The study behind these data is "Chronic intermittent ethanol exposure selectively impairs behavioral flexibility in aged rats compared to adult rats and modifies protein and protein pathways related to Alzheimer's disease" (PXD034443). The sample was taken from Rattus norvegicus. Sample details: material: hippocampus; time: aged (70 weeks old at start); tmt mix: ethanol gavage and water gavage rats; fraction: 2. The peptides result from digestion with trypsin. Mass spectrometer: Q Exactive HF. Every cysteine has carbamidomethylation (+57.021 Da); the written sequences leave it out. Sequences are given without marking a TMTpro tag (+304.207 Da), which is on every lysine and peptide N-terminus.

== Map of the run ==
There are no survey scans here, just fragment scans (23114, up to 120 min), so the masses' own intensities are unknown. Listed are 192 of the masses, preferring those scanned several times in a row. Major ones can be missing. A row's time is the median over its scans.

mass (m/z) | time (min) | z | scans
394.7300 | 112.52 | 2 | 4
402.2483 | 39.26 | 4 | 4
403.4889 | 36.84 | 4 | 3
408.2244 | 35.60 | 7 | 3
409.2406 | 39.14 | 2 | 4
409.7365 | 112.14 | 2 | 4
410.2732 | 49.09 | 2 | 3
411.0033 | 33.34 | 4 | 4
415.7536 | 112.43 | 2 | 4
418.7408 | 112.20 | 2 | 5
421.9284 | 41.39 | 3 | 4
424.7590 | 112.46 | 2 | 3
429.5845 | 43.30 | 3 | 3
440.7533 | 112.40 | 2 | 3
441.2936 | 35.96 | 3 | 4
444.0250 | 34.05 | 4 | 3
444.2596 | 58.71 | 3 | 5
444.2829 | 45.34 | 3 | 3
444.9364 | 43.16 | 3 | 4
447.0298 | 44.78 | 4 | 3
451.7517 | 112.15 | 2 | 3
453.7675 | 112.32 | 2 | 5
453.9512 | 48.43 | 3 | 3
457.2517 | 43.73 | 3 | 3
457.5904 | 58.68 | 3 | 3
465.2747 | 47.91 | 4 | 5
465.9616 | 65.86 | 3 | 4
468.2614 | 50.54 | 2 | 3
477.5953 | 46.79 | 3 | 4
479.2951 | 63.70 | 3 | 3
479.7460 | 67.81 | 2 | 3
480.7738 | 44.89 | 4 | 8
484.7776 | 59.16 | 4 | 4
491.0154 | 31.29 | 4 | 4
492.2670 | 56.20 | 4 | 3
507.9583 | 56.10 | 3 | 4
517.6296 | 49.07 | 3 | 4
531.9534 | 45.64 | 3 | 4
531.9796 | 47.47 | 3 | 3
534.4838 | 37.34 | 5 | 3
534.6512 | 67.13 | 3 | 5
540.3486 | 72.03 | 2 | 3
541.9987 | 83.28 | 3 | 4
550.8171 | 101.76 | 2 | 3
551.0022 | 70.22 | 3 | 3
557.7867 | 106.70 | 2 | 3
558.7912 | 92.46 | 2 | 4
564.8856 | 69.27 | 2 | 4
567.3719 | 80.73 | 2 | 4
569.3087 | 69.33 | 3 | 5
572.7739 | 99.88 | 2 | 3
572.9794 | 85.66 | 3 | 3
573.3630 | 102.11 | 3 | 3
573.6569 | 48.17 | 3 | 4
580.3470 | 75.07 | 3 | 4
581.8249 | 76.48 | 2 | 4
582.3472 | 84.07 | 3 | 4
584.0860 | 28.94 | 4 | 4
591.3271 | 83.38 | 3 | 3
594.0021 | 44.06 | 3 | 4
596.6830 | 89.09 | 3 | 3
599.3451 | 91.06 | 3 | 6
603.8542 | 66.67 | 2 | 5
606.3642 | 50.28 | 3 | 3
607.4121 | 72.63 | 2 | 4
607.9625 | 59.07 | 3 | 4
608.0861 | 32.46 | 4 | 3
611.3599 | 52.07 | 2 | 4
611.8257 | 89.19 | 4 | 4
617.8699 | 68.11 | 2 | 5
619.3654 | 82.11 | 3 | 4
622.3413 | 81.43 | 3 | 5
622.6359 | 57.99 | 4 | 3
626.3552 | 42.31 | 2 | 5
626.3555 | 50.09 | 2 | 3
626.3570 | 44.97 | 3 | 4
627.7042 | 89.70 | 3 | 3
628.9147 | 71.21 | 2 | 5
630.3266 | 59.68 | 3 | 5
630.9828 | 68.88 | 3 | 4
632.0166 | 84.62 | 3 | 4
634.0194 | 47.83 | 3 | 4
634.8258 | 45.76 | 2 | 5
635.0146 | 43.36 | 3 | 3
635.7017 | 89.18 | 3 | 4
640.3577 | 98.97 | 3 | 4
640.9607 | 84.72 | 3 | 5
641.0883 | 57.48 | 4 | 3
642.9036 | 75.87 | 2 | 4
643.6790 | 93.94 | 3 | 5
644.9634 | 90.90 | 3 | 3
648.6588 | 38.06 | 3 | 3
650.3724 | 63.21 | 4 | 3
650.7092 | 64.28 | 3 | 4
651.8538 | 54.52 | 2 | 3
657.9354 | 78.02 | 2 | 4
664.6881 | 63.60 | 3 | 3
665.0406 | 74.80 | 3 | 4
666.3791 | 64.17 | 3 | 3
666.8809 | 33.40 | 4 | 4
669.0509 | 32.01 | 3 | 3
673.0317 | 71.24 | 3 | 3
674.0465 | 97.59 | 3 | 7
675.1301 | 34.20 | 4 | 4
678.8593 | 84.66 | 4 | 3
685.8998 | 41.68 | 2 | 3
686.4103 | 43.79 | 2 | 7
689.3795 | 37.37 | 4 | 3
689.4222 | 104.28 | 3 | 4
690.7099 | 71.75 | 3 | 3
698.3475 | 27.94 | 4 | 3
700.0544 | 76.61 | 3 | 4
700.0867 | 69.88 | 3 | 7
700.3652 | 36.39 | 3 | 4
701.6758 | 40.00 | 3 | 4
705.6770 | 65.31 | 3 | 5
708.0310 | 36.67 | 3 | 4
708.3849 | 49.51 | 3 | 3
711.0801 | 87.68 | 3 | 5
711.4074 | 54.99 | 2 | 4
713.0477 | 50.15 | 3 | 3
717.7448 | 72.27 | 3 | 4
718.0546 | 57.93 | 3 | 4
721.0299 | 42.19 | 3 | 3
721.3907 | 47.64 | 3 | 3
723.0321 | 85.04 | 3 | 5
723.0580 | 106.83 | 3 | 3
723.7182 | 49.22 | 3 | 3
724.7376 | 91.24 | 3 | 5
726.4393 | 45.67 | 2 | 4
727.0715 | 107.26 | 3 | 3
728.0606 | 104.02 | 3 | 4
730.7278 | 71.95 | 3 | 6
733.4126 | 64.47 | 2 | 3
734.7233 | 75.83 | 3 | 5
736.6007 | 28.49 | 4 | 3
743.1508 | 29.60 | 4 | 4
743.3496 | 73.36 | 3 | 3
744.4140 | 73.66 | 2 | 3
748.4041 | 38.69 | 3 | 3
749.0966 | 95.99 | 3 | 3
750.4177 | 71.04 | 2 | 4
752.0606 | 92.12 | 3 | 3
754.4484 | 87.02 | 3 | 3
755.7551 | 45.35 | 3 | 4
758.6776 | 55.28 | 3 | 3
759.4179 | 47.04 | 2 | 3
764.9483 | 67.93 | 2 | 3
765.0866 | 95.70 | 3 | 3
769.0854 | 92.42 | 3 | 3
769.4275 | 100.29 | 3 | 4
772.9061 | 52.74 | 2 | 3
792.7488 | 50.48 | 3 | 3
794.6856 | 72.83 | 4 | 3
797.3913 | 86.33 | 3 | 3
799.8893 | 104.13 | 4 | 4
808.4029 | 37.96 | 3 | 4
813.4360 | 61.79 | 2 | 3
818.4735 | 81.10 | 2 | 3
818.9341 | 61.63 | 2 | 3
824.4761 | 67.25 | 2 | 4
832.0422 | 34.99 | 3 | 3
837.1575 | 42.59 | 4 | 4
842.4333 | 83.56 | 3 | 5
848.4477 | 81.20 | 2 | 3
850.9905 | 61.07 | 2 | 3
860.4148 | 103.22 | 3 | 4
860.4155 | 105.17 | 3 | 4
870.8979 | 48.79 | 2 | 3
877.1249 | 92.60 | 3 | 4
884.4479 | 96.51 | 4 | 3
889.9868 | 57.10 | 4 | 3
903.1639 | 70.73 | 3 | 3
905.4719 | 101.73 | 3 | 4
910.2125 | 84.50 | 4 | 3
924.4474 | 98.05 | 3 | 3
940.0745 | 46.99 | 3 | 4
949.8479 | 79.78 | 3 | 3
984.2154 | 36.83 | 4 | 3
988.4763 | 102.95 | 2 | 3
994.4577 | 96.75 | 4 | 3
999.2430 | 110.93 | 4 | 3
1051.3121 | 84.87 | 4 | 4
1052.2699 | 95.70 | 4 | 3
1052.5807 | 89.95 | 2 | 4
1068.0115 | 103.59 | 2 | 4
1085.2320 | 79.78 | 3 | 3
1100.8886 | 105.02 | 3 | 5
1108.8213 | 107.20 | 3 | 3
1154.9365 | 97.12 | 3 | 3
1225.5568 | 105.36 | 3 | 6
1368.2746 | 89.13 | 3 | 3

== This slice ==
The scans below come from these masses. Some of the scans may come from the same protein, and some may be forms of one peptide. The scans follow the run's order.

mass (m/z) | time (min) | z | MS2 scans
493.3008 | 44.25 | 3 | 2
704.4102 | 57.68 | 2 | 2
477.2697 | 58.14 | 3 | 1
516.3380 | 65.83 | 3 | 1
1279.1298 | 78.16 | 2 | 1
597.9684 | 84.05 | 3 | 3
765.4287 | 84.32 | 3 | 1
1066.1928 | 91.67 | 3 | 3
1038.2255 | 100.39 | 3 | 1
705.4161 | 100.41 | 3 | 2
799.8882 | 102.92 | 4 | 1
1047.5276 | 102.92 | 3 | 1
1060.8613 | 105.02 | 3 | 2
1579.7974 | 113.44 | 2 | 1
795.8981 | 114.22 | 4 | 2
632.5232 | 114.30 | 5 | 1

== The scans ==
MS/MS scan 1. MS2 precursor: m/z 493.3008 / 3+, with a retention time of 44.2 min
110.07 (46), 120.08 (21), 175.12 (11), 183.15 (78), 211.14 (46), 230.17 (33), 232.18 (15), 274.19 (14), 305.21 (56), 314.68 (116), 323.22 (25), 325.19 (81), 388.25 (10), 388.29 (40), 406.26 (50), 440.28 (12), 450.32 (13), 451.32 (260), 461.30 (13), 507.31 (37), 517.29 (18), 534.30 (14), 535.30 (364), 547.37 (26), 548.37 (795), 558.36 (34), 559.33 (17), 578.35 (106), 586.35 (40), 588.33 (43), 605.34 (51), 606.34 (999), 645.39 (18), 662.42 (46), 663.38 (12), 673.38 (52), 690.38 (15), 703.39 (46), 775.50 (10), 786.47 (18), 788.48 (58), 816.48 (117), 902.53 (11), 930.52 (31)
Assigned peaks:
| m/z | ion |
|---|---|
| 183.15 | int PL-CO |
| 211.14 | int PL |
| 305.21 | whole tag |
| 325.19 | int PLN |
| 388.25 | y4^2 |
| 406.26 | b1 |
| 451.32 | y1 |
| 507.31 | a2 |
| 517.29 | b2-H2O |
| 535.30 | b2 |
| 548.37 | y2 |
| 578.35 | a3 |
| 588.33 | b3-H2O |
| 606.34 | b3 |
| 645.39 | y3-NH3 |
| 662.42 | y3 |
| 703.39 | b4 |
| 775.50 | y4 |
| 788.48 | a5 |
| 816.48 | b5 |
| 902.53 | a6 |
| 930.52 | b6 |
Sequences that fit: {"TEAPLNPK": "high"}
Source protein: Actin, cytoplasmic 2 (Actg1, P63259) (or a close relative)

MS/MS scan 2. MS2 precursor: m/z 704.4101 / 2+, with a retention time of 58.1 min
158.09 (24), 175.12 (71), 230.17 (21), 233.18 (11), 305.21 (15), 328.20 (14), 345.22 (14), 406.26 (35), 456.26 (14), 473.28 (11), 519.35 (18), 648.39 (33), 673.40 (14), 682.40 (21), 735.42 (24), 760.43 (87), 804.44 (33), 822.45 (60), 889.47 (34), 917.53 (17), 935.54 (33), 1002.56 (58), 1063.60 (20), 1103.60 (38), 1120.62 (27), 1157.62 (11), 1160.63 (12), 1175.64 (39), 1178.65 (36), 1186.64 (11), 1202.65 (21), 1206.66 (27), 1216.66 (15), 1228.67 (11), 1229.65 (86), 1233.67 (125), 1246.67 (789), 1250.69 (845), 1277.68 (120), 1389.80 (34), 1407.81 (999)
Assigned peaks:
| m/z | ion |
|---|---|
| 158.09 | y1-NH3 |
| 175.12 | y1 |
| 305.21 | whole tag |
| 328.20 | y3-NH3 |
| 345.22 | y3 |
| 406.26 | b1 |
| 456.26 | y4-NH3 |
| 473.28 | y4 |
| 519.35 | b2 |
| 648.39 | b3 |
| 673.40 | y6 |
| 735.42 | b4 |
| 760.43 | y7 |
| 804.44 | b5-H2O |
| 822.45 | b5 |
| 889.47 | y8 |
| 917.53 | b6-H2O |
| 935.54 | b6 |
| 1002.56 | y9 |
| 1063.60 | b7 |
| 1120.62 | b8 |
| 1407.81 | precursor |
Sequences that fit: {"TLESSIQGLR": "high"}
Source protein: Actin-related protein 2/3 complex subunit 1A (Arpc1a, Q99PD4)

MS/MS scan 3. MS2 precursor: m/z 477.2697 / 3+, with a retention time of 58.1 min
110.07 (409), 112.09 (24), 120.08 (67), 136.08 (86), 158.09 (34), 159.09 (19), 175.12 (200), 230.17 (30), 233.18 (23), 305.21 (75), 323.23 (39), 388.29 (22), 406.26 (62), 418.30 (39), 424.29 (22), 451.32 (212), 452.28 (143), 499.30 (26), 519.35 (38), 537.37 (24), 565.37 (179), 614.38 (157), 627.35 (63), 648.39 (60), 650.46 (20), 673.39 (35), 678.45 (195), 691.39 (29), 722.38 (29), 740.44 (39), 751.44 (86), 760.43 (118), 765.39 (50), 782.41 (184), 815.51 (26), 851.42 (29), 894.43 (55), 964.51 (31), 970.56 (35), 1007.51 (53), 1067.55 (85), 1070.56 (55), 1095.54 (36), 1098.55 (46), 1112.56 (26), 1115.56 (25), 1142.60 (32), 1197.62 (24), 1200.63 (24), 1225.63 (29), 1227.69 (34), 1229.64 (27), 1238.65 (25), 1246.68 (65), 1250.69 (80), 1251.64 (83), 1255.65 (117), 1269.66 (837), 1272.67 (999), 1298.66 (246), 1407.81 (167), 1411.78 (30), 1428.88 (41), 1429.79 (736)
Assigned peaks:
| m/z | ion |
|---|---|
| 112.09 | imm(R-NH3) |
| 158.09 | y1-NH3 |
| 175.12 | y1 |
| 305.21 | whole tag |
| 406.26 | b1 |
| 519.35 | b2 |
| 760.43 | y7 |
| 894.43 | y8-NH3 |
| 1007.51 | y9-NH3 |
| 1142.60 | b8 |
| 1238.65 | b9-NH3 |
| 1429.79 | precursor |
Sequences that fit: {"TLESSIQGLR and a sodium ion in place of a proton (+21.982 Da), position not fixed by the fragments": "low"}
Source protein: Actin-related protein 2/3 complex subunit 1A (Arpc1a, Q99PD4), if the peptide is right

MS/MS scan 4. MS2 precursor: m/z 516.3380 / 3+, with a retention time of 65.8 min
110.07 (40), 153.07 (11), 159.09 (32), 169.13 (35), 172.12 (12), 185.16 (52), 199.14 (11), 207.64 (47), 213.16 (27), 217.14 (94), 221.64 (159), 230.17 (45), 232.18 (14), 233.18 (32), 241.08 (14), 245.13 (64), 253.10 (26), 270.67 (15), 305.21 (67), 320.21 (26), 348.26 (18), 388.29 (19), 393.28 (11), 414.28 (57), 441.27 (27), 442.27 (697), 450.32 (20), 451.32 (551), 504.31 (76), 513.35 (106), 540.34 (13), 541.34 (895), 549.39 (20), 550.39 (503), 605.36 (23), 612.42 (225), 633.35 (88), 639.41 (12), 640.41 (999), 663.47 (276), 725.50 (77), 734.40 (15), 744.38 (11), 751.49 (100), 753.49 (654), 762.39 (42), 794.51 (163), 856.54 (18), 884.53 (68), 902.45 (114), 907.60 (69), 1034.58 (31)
Assigned peaks:
| m/z | ion |
|---|---|
| 110.07 | imm(H) |
| 185.16 | int VL-CO |
| 199.14 | int VV |
| 213.16 | int VL |
| 217.14 | int LM-CO |
| 221.64 | b1^2 |
| 245.13 | int LM |
| 305.21 | whole tag |
| 414.28 | a1 |
| 442.27 | b1 |
| 451.32 | y1 |
| 513.35 | a2 |
| 541.34 | b2 |
| 550.39 | y2 |
| 612.42 | a3 |
| 640.41 | b3 |
| 663.47 | y3 |
| 725.50 | a4 |
| 753.49 | b4 |
| 794.51 | y4 |
| 856.54 | a5 |
| 884.53 | b5 |
| 907.60 | y5 |
Sequences that fit: {"HVVLMLVK": "high"}
Source protein: Cortactin-binding protein 2 (Cttnbp2, Q2IBD4)

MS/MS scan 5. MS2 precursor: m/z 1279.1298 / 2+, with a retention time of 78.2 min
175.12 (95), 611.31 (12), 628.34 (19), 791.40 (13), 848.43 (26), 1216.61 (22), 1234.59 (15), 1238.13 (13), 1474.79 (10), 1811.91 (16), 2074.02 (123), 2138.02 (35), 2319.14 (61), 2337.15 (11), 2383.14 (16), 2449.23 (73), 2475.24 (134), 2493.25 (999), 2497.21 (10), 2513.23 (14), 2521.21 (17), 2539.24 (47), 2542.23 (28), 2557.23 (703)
Assigned peaks:
| m/z | ion |
|---|---|
| 175.12 | y1 |
| 611.31 | y6-NH3 |
| 628.34 | y6 |
| 791.40 | y7 |
| 2319.14 | b20-CH4SO |
| 2383.14 | b20 |
Sequences that fit: {"DLYANTVLSGGTTM[+15.9949]YPGIADR plus a sodium ion in place of a proton (+21.982 Da), site not determined": "low"}
Source protein: Actin, cytoplasmic 2 (Actg1, P63259) (or a close relative), if the peptide is right

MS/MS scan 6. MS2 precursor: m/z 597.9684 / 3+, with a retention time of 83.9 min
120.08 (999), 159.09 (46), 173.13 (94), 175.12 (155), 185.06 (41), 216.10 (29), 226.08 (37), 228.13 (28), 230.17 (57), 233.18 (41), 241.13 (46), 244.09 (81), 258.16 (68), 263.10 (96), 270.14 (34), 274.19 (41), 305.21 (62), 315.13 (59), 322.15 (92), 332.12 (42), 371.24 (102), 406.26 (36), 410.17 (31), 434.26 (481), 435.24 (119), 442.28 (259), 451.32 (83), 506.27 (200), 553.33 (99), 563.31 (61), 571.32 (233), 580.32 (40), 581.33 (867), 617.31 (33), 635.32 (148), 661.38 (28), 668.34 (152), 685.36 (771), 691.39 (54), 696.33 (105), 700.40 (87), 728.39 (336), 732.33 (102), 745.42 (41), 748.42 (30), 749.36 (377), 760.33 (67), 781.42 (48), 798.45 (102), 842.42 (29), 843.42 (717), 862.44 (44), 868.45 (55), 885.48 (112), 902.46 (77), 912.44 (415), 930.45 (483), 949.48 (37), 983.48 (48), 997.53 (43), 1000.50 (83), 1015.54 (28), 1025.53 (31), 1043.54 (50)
Assigned peaks:
| m/z | ion |
|---|---|
| 120.08 | imm(F) |
| 175.12 | y1 |
| 216.10 | int NE-CO |
| 226.08 | int NE-H2O |
| 228.13 | int LN |
| 244.09 | int NE |
| 258.16 | y2-CH4SO |
| 263.10 | int FD |
| 305.21 | whole tag |
| 315.13 | int NEA |
| 322.15 | y2 |
| 371.24 | y3-CH4SO |
| 406.26 | a1 |
| 410.17 | int FFD |
| 434.26 | b1 |
| 435.24 | y3 |
| 442.28 | y4-CH4SO |
| 506.27 | y4 |
| 553.33 | a2 |
| 563.31 | b2-H2O |
| 571.32 | y5-CH4SO |
| 581.33 | b2 |
| 617.31 | y5-H2O |
| 635.32 | y5 |
| 685.36 | y6-CH4SO |
| 700.40 | a3 |
| 728.39 | b3 |
| 732.33 | y6-NH3 |
| 749.36 | y6 |
| 798.45 | y7-CH4SO |
| 843.42 | b4 |
| 862.44 | y7 |
| 885.48 | y8-CH4SO |
| 902.46 | a5 |
| 912.44 | b5-H2O |
| 930.45 | b5 |
| 949.48 | y8 |
| 1000.50 | y9-CH4SO |
| 1015.54 | a6 |
| 1025.53 | b6-H2O |
| 1043.54 | b6 |
Sequences that fit: {"EFFDSLNEAIM[+15.9949]R": "high"}
Source protein: Excitatory amino acid transporter 1 (Slc1a3, P24942)

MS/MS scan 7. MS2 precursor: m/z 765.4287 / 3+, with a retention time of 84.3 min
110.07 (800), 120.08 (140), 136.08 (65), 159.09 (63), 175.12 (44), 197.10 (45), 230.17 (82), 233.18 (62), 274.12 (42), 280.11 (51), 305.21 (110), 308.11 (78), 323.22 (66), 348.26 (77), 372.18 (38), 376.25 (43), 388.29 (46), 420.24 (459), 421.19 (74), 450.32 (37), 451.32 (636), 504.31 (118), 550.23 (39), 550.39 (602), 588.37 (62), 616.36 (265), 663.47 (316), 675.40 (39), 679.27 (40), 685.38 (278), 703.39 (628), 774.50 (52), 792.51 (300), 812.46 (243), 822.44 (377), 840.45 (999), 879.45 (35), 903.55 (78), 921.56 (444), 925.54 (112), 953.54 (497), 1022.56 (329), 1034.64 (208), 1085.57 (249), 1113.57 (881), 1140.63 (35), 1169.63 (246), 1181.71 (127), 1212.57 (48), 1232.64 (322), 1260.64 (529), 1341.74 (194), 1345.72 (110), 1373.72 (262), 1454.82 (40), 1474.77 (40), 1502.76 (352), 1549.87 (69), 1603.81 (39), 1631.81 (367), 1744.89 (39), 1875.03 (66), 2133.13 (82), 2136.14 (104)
Assigned peaks:
| m/z | ion |
|---|---|
| 110.07 | imm(H) |
| 120.08 | imm(F) |
| 274.12 | int IC |
| 280.11 | int CF-CO |
| 305.21 | whole tag |
| 308.11 | int CF |
| 372.18 | int IEE |
| 420.24 | b1 |
| 421.19 | int ICF |
| 451.32 | y1 |
| 550.23 | int CFIE |
| 550.39 | y2 |
| 588.37 | a3 |
| 616.36 | b3 |
| 663.47 | y3 |
| 675.40 | a4 |
| 685.38 | b4-H2O |
| 703.39 | b4 |
| 774.50 | y4-H2O |
| 792.51 | y4 |
| 812.46 | a5 |
| 822.44 | b5-H2O |
| 840.45 | b5 |
| 903.55 | y5-H2O |
| 921.56 | y5 |
| 925.54 | a6 |
| 953.54 | b6 |
| 1034.64 | y6 |
| 1085.57 | a7 |
| 1113.57 | b7 |
| 1181.71 | y7 |
| 1232.64 | a8 |
| 1260.64 | b8 |
| 1341.74 | y8 |
| 1345.72 | a9 |
| 1373.72 | b9 |
| 1454.82 | y9 |
| 1474.77 | a10 |
| 1502.76 | b10 |
| 1603.81 | a11 |
| 1631.81 | b11 |
| 1744.89 | b12 |
| 1875.03 | y13 |
Sequences that fit: {"DPVSHICFIEEIVK": "high"}
Source protein: Conserved oligomeric Golgi complex subunit 5 (Cog5, A0A8I6G993)

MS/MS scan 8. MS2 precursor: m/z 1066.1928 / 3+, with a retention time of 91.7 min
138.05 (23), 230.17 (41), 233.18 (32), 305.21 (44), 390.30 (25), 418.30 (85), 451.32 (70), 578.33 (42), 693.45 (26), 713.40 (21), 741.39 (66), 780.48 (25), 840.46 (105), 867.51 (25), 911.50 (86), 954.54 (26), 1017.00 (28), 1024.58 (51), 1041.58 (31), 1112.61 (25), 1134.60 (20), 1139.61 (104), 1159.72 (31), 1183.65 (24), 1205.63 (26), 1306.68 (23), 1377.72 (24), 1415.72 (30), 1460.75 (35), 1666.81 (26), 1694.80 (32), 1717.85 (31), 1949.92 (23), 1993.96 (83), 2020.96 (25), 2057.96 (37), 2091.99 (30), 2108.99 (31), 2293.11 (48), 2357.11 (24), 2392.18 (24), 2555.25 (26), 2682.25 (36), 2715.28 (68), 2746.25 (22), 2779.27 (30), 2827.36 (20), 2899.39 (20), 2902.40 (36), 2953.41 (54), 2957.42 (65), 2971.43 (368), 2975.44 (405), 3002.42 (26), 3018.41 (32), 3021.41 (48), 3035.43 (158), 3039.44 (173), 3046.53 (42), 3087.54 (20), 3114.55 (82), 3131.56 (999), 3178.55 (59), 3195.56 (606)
Assigned peaks:
| m/z | ion |
|---|---|
| 305.21 | whole tag |
| 390.30 | a1 |
| 418.30 | b1 |
| 451.32 | y1 |
| 578.33 | b2 |
| 693.45 | y3 |
| 713.40 | a3 |
| 741.39 | b3 |
| 780.48 | y4 |
| 840.46 | b4 |
| 867.51 | y5 |
| 911.50 | b5 |
| 954.54 | y6 |
| 1024.58 | b6 |
| 1041.58 | y7 |
| 1112.61 | y8 |
| 1139.61 | b7 |
| 1183.65 | y9 |
| 1415.72 | b9 |
| 1666.81 | a11 |
| 1694.80 | b11 |
| 1717.85 | y14-CH4SO |
| 1949.92 | b14-CH4SO |
| 1993.96 | y16-CH4SO |
| 2020.96 | b15-CH4SO |
| 2057.96 | y16 |
| 2091.99 | b16-CH4SO |
| 2108.99 | y17-CH4SO |
| 2293.11 | y19-CH4SO |
| 2357.11 | y19 |
| 2392.18 | y20-CH4SO |
| 2555.25 | y21-CH4SO |
| 2682.25 | b22-CH4SO |
| 2715.28 | y22-CH4SO |
| 2746.25 | b22 |
| 2779.27 | y22 |
Sequences that fit: {"LCYVALDFEQEM[+15.9949]ATAASSSSLEK + a sodium ion in place of a proton (+21.982 Da) (site open)": "fairly high"}
Source protein: Actin, cytoplasmic 2 (Actg1, P63259) (or a close relative)

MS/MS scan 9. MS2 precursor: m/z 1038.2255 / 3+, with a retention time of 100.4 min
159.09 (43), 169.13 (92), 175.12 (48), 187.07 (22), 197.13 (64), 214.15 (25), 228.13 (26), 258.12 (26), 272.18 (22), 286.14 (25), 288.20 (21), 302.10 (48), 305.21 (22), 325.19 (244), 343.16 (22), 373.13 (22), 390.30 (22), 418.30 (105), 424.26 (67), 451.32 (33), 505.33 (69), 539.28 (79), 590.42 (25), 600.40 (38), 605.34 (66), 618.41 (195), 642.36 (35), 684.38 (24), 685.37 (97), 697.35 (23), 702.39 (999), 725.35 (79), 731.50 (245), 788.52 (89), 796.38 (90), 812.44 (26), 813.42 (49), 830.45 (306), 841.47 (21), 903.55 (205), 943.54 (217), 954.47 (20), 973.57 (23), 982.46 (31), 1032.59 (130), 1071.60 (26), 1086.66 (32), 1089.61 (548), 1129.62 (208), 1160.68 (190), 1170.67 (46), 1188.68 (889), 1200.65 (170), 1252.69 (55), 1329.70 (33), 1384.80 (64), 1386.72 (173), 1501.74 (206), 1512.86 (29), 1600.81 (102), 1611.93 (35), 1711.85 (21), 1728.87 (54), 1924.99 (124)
Assigned peaks:
| m/z | ion |
|---|---|
| 159.09 | imm(W) |
| 169.13 | int VP-CO |
| 175.12 | y1 |
| 187.07 | int EG |
| 197.13 | int VP |
| 228.13 | int VQ |
| 258.12 | int AW |
| 286.14 | int LGD |
| 288.20 | y2 |
| 302.10 | int GDE |
| 305.21 | whole tag |
| 325.19 | int PVQ |
| 343.16 | int QVD |
| 373.13 | int DGEA |
| 390.30 | a1 |
| 418.30 | b1 |
| 424.26 | int VPVQ |
| 505.33 | b2 |
| 539.28 | int PVQVD |
| 590.42 | a3 |
| 600.40 | b3-H2O |
| 605.34 | y5 |
| 618.41 | b3 |
| 685.37 | y6-NH3 |
| 702.39 | y6 |
| 731.50 | b4 |
| 788.52 | b5 |
| 813.42 | y7-NH3 |
| 830.45 | y7 |
| 903.55 | b6 |
| 943.54 | y8 |
| 1032.59 | b7 |
| 1071.60 | b8-H2O |
| 1089.61 | b8 |
| 1129.62 | y9 |
| 1160.68 | a9 |
| 1170.67 | b9-H2O |
| 1188.68 | b9 |
| 1200.65 | y10 |
| 1329.70 | y11 |
| 1384.80 | b11 |
| 1386.72 | y12 |
| 1501.74 | y13 |
| 1512.86 | b12 |
| 1600.81 | y14 |
| 1611.93 | b13 |
| 1711.85 | y15-NH3 |
| 1728.87 | y15 |
| 1924.99 | y17 |
Sequences that fit: {"ISILGDEGVPVQVDGEAWIQPPGYIR": "high"}
Source protein: Diacylglycerol kinase (Dgkd, A0ABK0M875)

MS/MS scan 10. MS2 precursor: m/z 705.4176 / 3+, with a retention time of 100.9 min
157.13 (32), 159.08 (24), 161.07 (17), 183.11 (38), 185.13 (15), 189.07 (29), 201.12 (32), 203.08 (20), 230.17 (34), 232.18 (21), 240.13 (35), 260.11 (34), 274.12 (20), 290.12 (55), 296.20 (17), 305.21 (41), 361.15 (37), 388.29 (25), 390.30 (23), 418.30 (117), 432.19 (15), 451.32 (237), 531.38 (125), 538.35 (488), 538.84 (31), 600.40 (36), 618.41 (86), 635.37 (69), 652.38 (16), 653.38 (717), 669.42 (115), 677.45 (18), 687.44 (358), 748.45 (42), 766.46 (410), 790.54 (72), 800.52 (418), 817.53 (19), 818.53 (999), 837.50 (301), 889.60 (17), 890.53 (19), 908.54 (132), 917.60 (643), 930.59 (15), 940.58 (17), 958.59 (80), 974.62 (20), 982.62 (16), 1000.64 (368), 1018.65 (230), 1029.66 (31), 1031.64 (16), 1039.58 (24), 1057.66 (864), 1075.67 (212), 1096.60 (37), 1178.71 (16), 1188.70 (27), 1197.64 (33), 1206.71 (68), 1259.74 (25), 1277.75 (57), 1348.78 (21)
Assigned peaks:
| m/z | ion |
|---|---|
| 157.13 | int AL-CO |
| 159.08 | int TG |
| 161.07 | int GM-CO |
| 183.11 | int IS-H2O |
| 185.13 | int AL |
| 189.07 | int GM |
| 201.12 | int IS |
| 203.08 | int MA |
| 260.11 | int GMA |
| 274.12 | int MAA |
| 290.12 | int TGM |
| 305.21 | whole tag |
| 361.15 | int TGMA |
| 390.30 | a1 |
| 418.30 | b1 |
| 451.32 | y1 |
| 531.38 | b2 |
| 538.35 | y2 |
| 600.40 | b3-H2O |
| 618.41 | b3 |
| 635.37 | y3-H2O |
| 653.38 | y3 |
| 687.44 | b4-H2O |
| 748.45 | y4-H2O |
| 766.46 | y4 |
| 790.54 | a5 |
| 800.52 | b5-H2O |
| 818.53 | b5 |
| 837.50 | y5 |
| 889.60 | a6 |
| 890.53 | y6-H2O |
| 908.54 | y6 |
| 917.60 | b6 |
| 1000.64 | b7-H2O |
| 1018.65 | b7 |
| 1039.58 | y7 |
| 1057.66 | b8-H2O |
| 1075.67 | b8 |
| 1096.60 | y8 |
| 1178.71 | a9 |
| 1188.70 | b9-H2O |
| 1197.64 | y9 |
| 1206.71 | b9 |
| 1259.74 | b10-H2O |
| 1277.75 | b10 |
| 1348.78 | b11 |
Sequences that fit: {"IISSLVTGMAALDSK": "high"}
Source protein: Excitatory amino acid transporter 1 (Slc1a3, P24942)

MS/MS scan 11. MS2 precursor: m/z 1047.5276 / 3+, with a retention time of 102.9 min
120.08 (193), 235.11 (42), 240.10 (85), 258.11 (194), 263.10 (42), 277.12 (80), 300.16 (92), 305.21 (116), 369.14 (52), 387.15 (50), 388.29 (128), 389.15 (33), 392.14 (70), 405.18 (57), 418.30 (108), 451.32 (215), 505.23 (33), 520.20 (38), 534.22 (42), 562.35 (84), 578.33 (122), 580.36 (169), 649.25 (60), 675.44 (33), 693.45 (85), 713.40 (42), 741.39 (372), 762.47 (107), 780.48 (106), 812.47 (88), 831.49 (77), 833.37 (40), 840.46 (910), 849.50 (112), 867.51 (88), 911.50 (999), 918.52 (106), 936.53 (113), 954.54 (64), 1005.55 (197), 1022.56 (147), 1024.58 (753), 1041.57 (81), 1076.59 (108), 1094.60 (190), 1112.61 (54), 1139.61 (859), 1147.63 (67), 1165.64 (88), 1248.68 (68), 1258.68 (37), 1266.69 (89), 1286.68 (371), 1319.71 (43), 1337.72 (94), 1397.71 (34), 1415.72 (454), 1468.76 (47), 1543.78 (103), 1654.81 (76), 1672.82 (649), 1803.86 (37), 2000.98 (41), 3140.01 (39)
Assigned peaks:
| m/z | ion |
|---|---|
| 120.08 | imm(F) |
| 235.11 | int DF-CO |
| 240.10 | int EQ-H2O |
| 258.11 | int EQ |
| 263.10 | int DF |
| 277.12 | int FE |
| 300.16 | int ALD |
| 305.21 | whole tag |
| 369.14 | int EQE-H2O |
| 387.15 | int EQE |
| 389.15 | int QEM |
| 392.14 | int DFE |
| 405.18 | int FEQ |
| 418.30 | b1 |
| 451.32 | y1 |
| 505.23 | int LDFE |
| 520.20 | int DFEQ |
| 534.22 | int FEQE |
| 562.35 | y2-H2O |
| 578.33 | b2 |
| 580.36 | y2 |
| 675.44 | y3-H2O |
| 693.45 | y3 |
| 713.40 | a3 |
| 741.39 | b3 |
| 762.47 | y4-H2O |
| 780.48 | y4 |
| 812.47 | a4 |
| 840.46 | b4 |
| 849.50 | y5-H2O |
| 867.51 | y5 |
| 911.50 | b5 |
| 918.52 | y6-H2O |
| 936.53 | y6 |
| 1005.55 | y7-H2O |
| 1024.58 | b6 |
| 1076.59 | y8-H2O |
| 1094.60 | y8 |
| 1139.61 | b7 |
| 1147.63 | y9-H2O |
| 1165.64 | y9 |
| 1248.68 | y10-H2O |
| 1258.68 | a8 |
| 1266.69 | y10 |
| 1286.68 | b8 |
| 1319.71 | y11-H2O |
| 1337.72 | y11 |
| 1397.71 | b9-H2O |
| 1415.72 | b9 |
| 1468.76 | y12 |
| 1543.78 | b10 |
| 1654.81 | b11-H2O |
| 1672.82 | b11 |
| 1803.86 | b12 |
Sequences that fit: {"LCYVALDFEQEMATAASS[-18.0106]SSLEK": "very low", "LCYVALDFEQEMATAASSS[-18.0106]SLEK": "very low", "LCYVALDFEQEMATAAS[-18.0106]SSSLEK": "very low"}
Localization is not certain.
Source protein: Actin, cytoplasmic 2 (Actg1, P63259) (or a close relative), if the peptide is right

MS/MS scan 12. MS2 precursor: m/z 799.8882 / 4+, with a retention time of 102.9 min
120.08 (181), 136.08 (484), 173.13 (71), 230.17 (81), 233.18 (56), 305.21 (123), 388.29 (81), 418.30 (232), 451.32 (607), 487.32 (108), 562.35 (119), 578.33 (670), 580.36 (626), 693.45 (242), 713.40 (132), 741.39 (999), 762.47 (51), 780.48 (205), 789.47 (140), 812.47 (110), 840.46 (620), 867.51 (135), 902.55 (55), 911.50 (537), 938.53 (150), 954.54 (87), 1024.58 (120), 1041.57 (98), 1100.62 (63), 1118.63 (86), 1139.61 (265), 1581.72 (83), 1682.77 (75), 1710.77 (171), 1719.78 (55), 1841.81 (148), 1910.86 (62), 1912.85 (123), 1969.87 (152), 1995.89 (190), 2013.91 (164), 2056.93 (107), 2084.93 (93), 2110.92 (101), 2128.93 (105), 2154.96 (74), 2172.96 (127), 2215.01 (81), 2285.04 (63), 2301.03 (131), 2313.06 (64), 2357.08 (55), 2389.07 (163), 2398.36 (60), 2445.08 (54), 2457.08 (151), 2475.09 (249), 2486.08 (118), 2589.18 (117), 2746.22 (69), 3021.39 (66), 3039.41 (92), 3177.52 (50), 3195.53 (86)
The same neutral mass as scan 8, at another charge, but 11 min later. A modification may sit on another residue here, which would move the fragments between the two sites. Recurring here: that scan's b22, y1, y3, y4, y5, y6, y7 and y19.
Assigned peaks:
| m/z | ion |
|---|---|
| 120.08 | imm(F) |
| 136.08 | imm(Y) |
| 305.21 | whole tag |
| 418.30 | b1 |
| 451.32 | y1 |
| 562.35 | y2-H2O |
| 578.33 | b2 |
| 580.36 | y2 |
| 693.45 | y3 |
| 713.40 | a3 |
| 741.39 | b3 |
| 762.47 | y4-H2O |
| 780.48 | y4 |
| 812.47 | a4 |
| 840.46 | b4 |
| 867.51 | y5 |
| 911.50 | b5 |
| 954.54 | y6 |
| 1024.58 | b6 |
| 1041.57 | y7 |
| 1139.61 | b7 |
| 1682.77 | a11 |
| 1710.77 | b11 |
| 1841.81 | b12 |
| 1910.86 | y15 |
| 1912.85 | b13 |
| 1995.89 | b14-H2O |
| 2013.91 | b14 |
| 2056.93 | a15 |
| 2084.93 | b15 |
| 2154.96 | y17-H2O |
| 2172.96 | y17 |
| 2357.08 | y19 |
| 2486.08 | b20-H2O |
| 2746.22 | b22 |
Sequences that fit: {"LCYVALDFEQEMATAASSSSLEK, carrying a calcium ion in place of two protons (+37.947 Da) at an undetermined site": "fairly high"}
Source protein: Actin, cytoplasmic 2 (Actg1, P63259) (or a close relative)

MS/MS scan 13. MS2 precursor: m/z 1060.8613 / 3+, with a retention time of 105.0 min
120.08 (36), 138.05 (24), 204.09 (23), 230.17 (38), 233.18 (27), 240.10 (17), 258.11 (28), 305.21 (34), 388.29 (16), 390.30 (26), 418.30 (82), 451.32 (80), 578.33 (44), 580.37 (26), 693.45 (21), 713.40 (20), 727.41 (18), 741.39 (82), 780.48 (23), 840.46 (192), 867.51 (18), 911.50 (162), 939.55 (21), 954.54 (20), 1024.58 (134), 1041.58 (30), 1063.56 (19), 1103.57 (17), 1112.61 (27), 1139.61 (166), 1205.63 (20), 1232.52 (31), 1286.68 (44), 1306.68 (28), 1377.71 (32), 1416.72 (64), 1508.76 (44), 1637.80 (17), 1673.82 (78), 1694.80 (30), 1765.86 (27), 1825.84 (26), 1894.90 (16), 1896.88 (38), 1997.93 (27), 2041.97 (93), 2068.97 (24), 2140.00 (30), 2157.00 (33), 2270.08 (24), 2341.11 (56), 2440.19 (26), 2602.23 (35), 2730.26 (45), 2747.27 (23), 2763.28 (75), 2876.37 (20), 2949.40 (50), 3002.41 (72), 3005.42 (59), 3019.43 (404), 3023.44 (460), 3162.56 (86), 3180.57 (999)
Relative to scan 8, this peptide measures about 15.99 Da lighter. Recurring here: that scan's b11, y1, y3, y4, y5, y6, y7 and y8. Shifted by that mass: scan 8's b22 to 2730.26, y16 to 2041.97, y19 to 2341.11, y22 to 2763.28.
Assigned peaks:
| m/z | ion |
|---|---|
| 120.08 | imm(F) |
| 305.21 | whole tag |
| 390.30 | a1 |
| 418.30 | b1 |
| 451.32 | y1 |
| 578.33 | b2 |
| 580.37 | y2 |
| 693.45 | y3 |
| 713.40 | a3 |
| 741.39 | b3 |
| 780.48 | y4 |
| 840.46 | b4 |
| 867.51 | y5 |
| 911.50 | b5 |
| 954.54 | y6 |
| 1024.58 | b6 |
| 1041.58 | y7 |
| 1112.61 | y8 |
| 1139.61 | b7 |
| 1286.68 | b8 |
| 1637.80 | y13 |
| 1694.80 | b11 |
| 1765.86 | y14 |
| 1825.84 | b12 |
| 1894.90 | y15 |
| 1896.88 | b13 |
| 1997.93 | b14 |
| 2041.97 | y16 |
| 2068.97 | b15 |
| 2140.00 | b16 |
| 2157.00 | y17 |
| 2270.08 | y18 |
| 2341.11 | y19 |
| 2440.19 | y20 |
| 2730.26 | b22 |
| 2763.28 | y22 |
| 3180.57 | precursor |
Sequences that fit: {"LCYVALDFEQEMATAASSSSLEK, carrying a sodium ion in place of a proton (+21.982 Da) at an undetermined site": "fairly high"}
Source protein: Actin, cytoplasmic 2 (Actg1, P63259) (or a close relative)

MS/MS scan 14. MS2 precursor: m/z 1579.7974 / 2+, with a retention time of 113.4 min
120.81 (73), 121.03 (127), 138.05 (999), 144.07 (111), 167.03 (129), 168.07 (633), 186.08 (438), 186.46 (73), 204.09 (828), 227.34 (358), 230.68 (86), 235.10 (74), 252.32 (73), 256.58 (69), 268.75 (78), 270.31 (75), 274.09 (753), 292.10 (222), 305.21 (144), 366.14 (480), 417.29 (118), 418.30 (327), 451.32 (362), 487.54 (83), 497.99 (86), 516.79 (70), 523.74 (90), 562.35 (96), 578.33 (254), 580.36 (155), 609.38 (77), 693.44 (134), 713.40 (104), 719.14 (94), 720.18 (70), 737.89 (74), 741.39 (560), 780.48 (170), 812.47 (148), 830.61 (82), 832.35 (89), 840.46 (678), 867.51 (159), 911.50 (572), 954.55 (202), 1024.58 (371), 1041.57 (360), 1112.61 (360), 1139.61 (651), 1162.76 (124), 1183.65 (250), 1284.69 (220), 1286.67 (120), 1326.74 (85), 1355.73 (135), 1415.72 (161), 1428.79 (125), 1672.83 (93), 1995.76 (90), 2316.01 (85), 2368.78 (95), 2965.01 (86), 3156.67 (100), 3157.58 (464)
Compared with scan 13, the neutral mass is about 21.98 Da lighter. Recurring here: that scan's y1, y2, y3, y4, y5, y6, y7 and y8. Shifted by that mass: scan 13's b11 to 1672.83.
Assigned peaks:
| m/z | ion |
|---|---|
| 305.21 | whole tag |
| 418.30 | b1 |
| 451.32 | y1 |
| 562.35 | y2-H2O |
| 578.33 | b2 |
| 580.36 | y2 |
| 693.44 | y3 |
| 713.40 | a3 |
| 741.39 | b3 |
| 780.48 | y4 |
| 812.47 | a4 |
| 840.46 | b4 |
| 867.51 | y5 |
| 911.50 | b5 |
| 954.55 | y6 |
| 1024.58 | b6 |
| 1041.57 | y7 |
| 1112.61 | y8 |
| 1139.61 | b7 |
| 1183.65 | y9 |
| 1284.69 | y10 |
| 1286.67 | b8 |
| 1355.73 | y11 |
| 1415.72 | b9 |
| 1672.83 | b11 |
Sequences that fit: {"LCYVALDFEQEMATAASSSSLEK": "high"}
Source protein: Actin, cytoplasmic 2 (Actg1, P63259) (or a close relative)

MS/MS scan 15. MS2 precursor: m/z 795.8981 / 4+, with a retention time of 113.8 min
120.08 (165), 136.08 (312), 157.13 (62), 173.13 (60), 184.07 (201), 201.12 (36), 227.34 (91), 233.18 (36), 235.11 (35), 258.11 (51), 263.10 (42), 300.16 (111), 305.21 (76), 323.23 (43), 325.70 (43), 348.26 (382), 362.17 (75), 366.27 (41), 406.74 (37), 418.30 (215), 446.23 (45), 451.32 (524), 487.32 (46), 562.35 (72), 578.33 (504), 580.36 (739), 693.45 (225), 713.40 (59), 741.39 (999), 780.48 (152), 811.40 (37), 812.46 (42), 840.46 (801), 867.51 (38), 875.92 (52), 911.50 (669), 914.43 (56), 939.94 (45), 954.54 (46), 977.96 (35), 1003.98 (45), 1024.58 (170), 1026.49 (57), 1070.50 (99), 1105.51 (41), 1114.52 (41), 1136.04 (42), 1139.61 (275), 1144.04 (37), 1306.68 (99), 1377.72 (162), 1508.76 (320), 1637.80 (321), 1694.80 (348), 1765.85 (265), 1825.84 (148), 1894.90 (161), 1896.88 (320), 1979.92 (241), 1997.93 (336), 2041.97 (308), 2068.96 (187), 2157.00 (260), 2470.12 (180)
The same neutral mass as scan 13, in a different charge state, but 9 min later. Shared peaks include that scan's y4, y5, y6, y13, y14, y15, y16 and y17.
Assigned peaks:
| m/z | ion |
|---|---|
| 120.08 | imm(F) |
| 136.08 | imm(Y) |
| 173.13 | int SL-CO |
| 201.12 | int SL |
| 235.11 | int DF-CO |
| 258.11 | int EQ |
| 263.10 | int DF |
| 300.16 | int ALD |
| 305.21 | whole tag |
| 418.30 | b1 |
| 451.32 | y1 |
| 562.35 | y2-H2O |
| 578.33 | b2 |
| 580.36 | y2 |
| 693.45 | y3 |
| 713.40 | a3 |
| 741.39 | b3 |
| 780.48 | y4 |
| 812.46 | a4 |
| 840.46 | b4 |
| 867.51 | y5 |
| 911.50 | b5 |
| 954.54 | y6 |
| 1024.58 | b6 |
| 1139.61 | b7 |
| 1637.80 | y13 |
| 1694.80 | b11 |
| 1765.85 | y14 |
| 1825.84 | b12 |
| 1894.90 | y15 |
| 1896.88 | b13 |
| 1979.92 | b14-H2O |
| 1997.93 | b14 |
| 2041.97 | y16 |
| 2068.96 | b15 |
| 2157.00 | y17 |
| 2470.12 | b20-H2O |
Sequences that fit: {"LCYVALDFEQEMATAASSSSLEK, carrying a sodium ion in place of a proton (+21.982 Da) at an undetermined site": "fairly high"}
Source protein: Actin, cytoplasmic 2 (Actg1, P63259) (or a close relative)

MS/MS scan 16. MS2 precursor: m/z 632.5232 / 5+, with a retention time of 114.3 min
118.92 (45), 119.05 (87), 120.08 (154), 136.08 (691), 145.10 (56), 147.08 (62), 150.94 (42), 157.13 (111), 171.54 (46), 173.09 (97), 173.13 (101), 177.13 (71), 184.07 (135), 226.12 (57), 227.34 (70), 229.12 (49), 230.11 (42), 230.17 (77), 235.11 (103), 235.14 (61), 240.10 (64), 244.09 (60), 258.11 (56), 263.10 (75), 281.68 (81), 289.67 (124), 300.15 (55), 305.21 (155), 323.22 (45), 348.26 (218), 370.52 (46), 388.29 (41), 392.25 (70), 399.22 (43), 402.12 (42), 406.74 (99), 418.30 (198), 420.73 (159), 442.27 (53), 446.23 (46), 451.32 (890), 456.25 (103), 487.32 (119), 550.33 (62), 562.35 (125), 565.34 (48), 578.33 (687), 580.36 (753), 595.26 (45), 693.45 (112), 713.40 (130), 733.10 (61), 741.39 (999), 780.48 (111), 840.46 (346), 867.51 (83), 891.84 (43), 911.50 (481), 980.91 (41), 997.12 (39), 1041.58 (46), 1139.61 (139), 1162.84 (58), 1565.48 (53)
The same neutral mass as scan 14, in a different charge state. Recurring here: scan 14's b5, b7, y1, y2, y3, y4, y5 and y7.
Assigned peaks:
| m/z | ion |
|---|---|
| 120.08 | imm(F) |
| 136.08 | imm(Y) |
| 145.10 | int AT-CO |
| 173.09 | int AT |
| 229.12 | int LD |
| 230.11 | int AAS |
| 235.11 | int DF-CO |
| 240.10 | int EQ-H2O |
| 258.11 | int EQ |
| 263.10 | int DF |
| 281.68 | y2-H2O^2 |
| 300.15 | int ALD |
| 305.21 | whole tag |
| 399.22 | int VALD |
| 418.30 | b1 |
| 451.32 | y1 |
| 550.33 | a2 |
| 562.35 | y2-H2O |
| 578.33 | b2 |
| 580.36 | y2 |
| 693.45 | y3 |
| 713.40 | a3 |
| 741.39 | b3 |
| 780.48 | y4 |
| 840.46 | b4 |
| 867.51 | y5 |
| 911.50 | b5 |
| 1041.58 | y7 |
| 1139.61 | b7 |
Sequences that fit: {"LCYVALDFEQEMATAASSSSLEK": "high"}
Source protein: Actin, cytoplasmic 2 (Actg1, P63259) (or a close relative)

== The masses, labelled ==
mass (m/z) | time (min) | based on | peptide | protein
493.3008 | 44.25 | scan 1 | TEAPLNPK | Actg1 (or a close relative)
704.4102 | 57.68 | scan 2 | TLESSIQGLR | Arpc1a
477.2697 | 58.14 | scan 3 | TLESSIQGLR plus a sodium ion in place of a proton (+21.982 Da), site not determined (only a guess) | Arpc1a, if the peptide is right
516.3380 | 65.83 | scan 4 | HVVLMLVK | Cttnbp2
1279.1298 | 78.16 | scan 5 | DLYANTVLSGGTTM[+15.9949]YPGIADR and a sodium ion in place of a proton (+21.982 Da), position not fixed by the fragments (only a guess) | Actg1 (or a close relative), if the peptide is right
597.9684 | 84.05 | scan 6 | EFFDSLNEAIM[+15.9949]R | Slc1a3
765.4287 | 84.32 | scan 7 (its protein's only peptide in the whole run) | DPVSHICFIEEIVK | Cog5 (rests on one peptide)
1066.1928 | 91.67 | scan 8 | LCYVALDFEQEM[+15.9949]ATAASSSSLEK and a sodium ion in place of a proton (+21.982 Da), position not fixed by the fragments | Actg1 (or a close relative)
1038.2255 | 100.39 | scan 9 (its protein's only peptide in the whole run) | ISILGDEGVPVQVDGEAWIQPPGYIR | Dgkd (rests on one peptide)
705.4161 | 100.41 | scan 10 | IISSLVTGMAALDSK | Slc1a3
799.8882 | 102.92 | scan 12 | LCYVALDFEQEMATAASSSSLEK with a calcium ion in place of two protons (+37.947 Da) (unlocalised) | Actg1 (or a close relative)
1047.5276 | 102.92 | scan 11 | LCYVALDFEQEMATAASS[-18.0106]SSLEK (only a guess) | Actg1 (or a close relative), if the peptide is right
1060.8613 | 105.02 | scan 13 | LCYVALDFEQEMATAASSSSLEK plus a sodium ion in place of a proton (+21.982 Da), site not determined | Actg1 (or a close relative)
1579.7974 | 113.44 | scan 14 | LCYVALDFEQEMATAASSSSLEK | Actg1 (or a close relative)
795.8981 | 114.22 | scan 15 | LCYVALDFEQEMATAASSSSLEK + a sodium ion in place of a proton (+21.982 Da) (site open) | Actg1 (or a close relative)
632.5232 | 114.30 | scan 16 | LCYVALDFEQEMATAASSSSLEK | Actg1 (or a close relative)

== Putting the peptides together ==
- Scans 1, 8, 12, 13, 14, 15 and 16: 2 peptides of Actin, cytoplasmic 2 (Actg1, P63259). These scans cover residues 106-113 and 216-238 of its 375 residues. Each could also come from a close relative. Scans 5 and 11 may belong here too.
- Scans 6 and 10: 2 peptides of Excitatory amino acid transporter 1 (Slc1a3, P24942). These scans cover residues 100-114 and 269-280 of its 543 residues.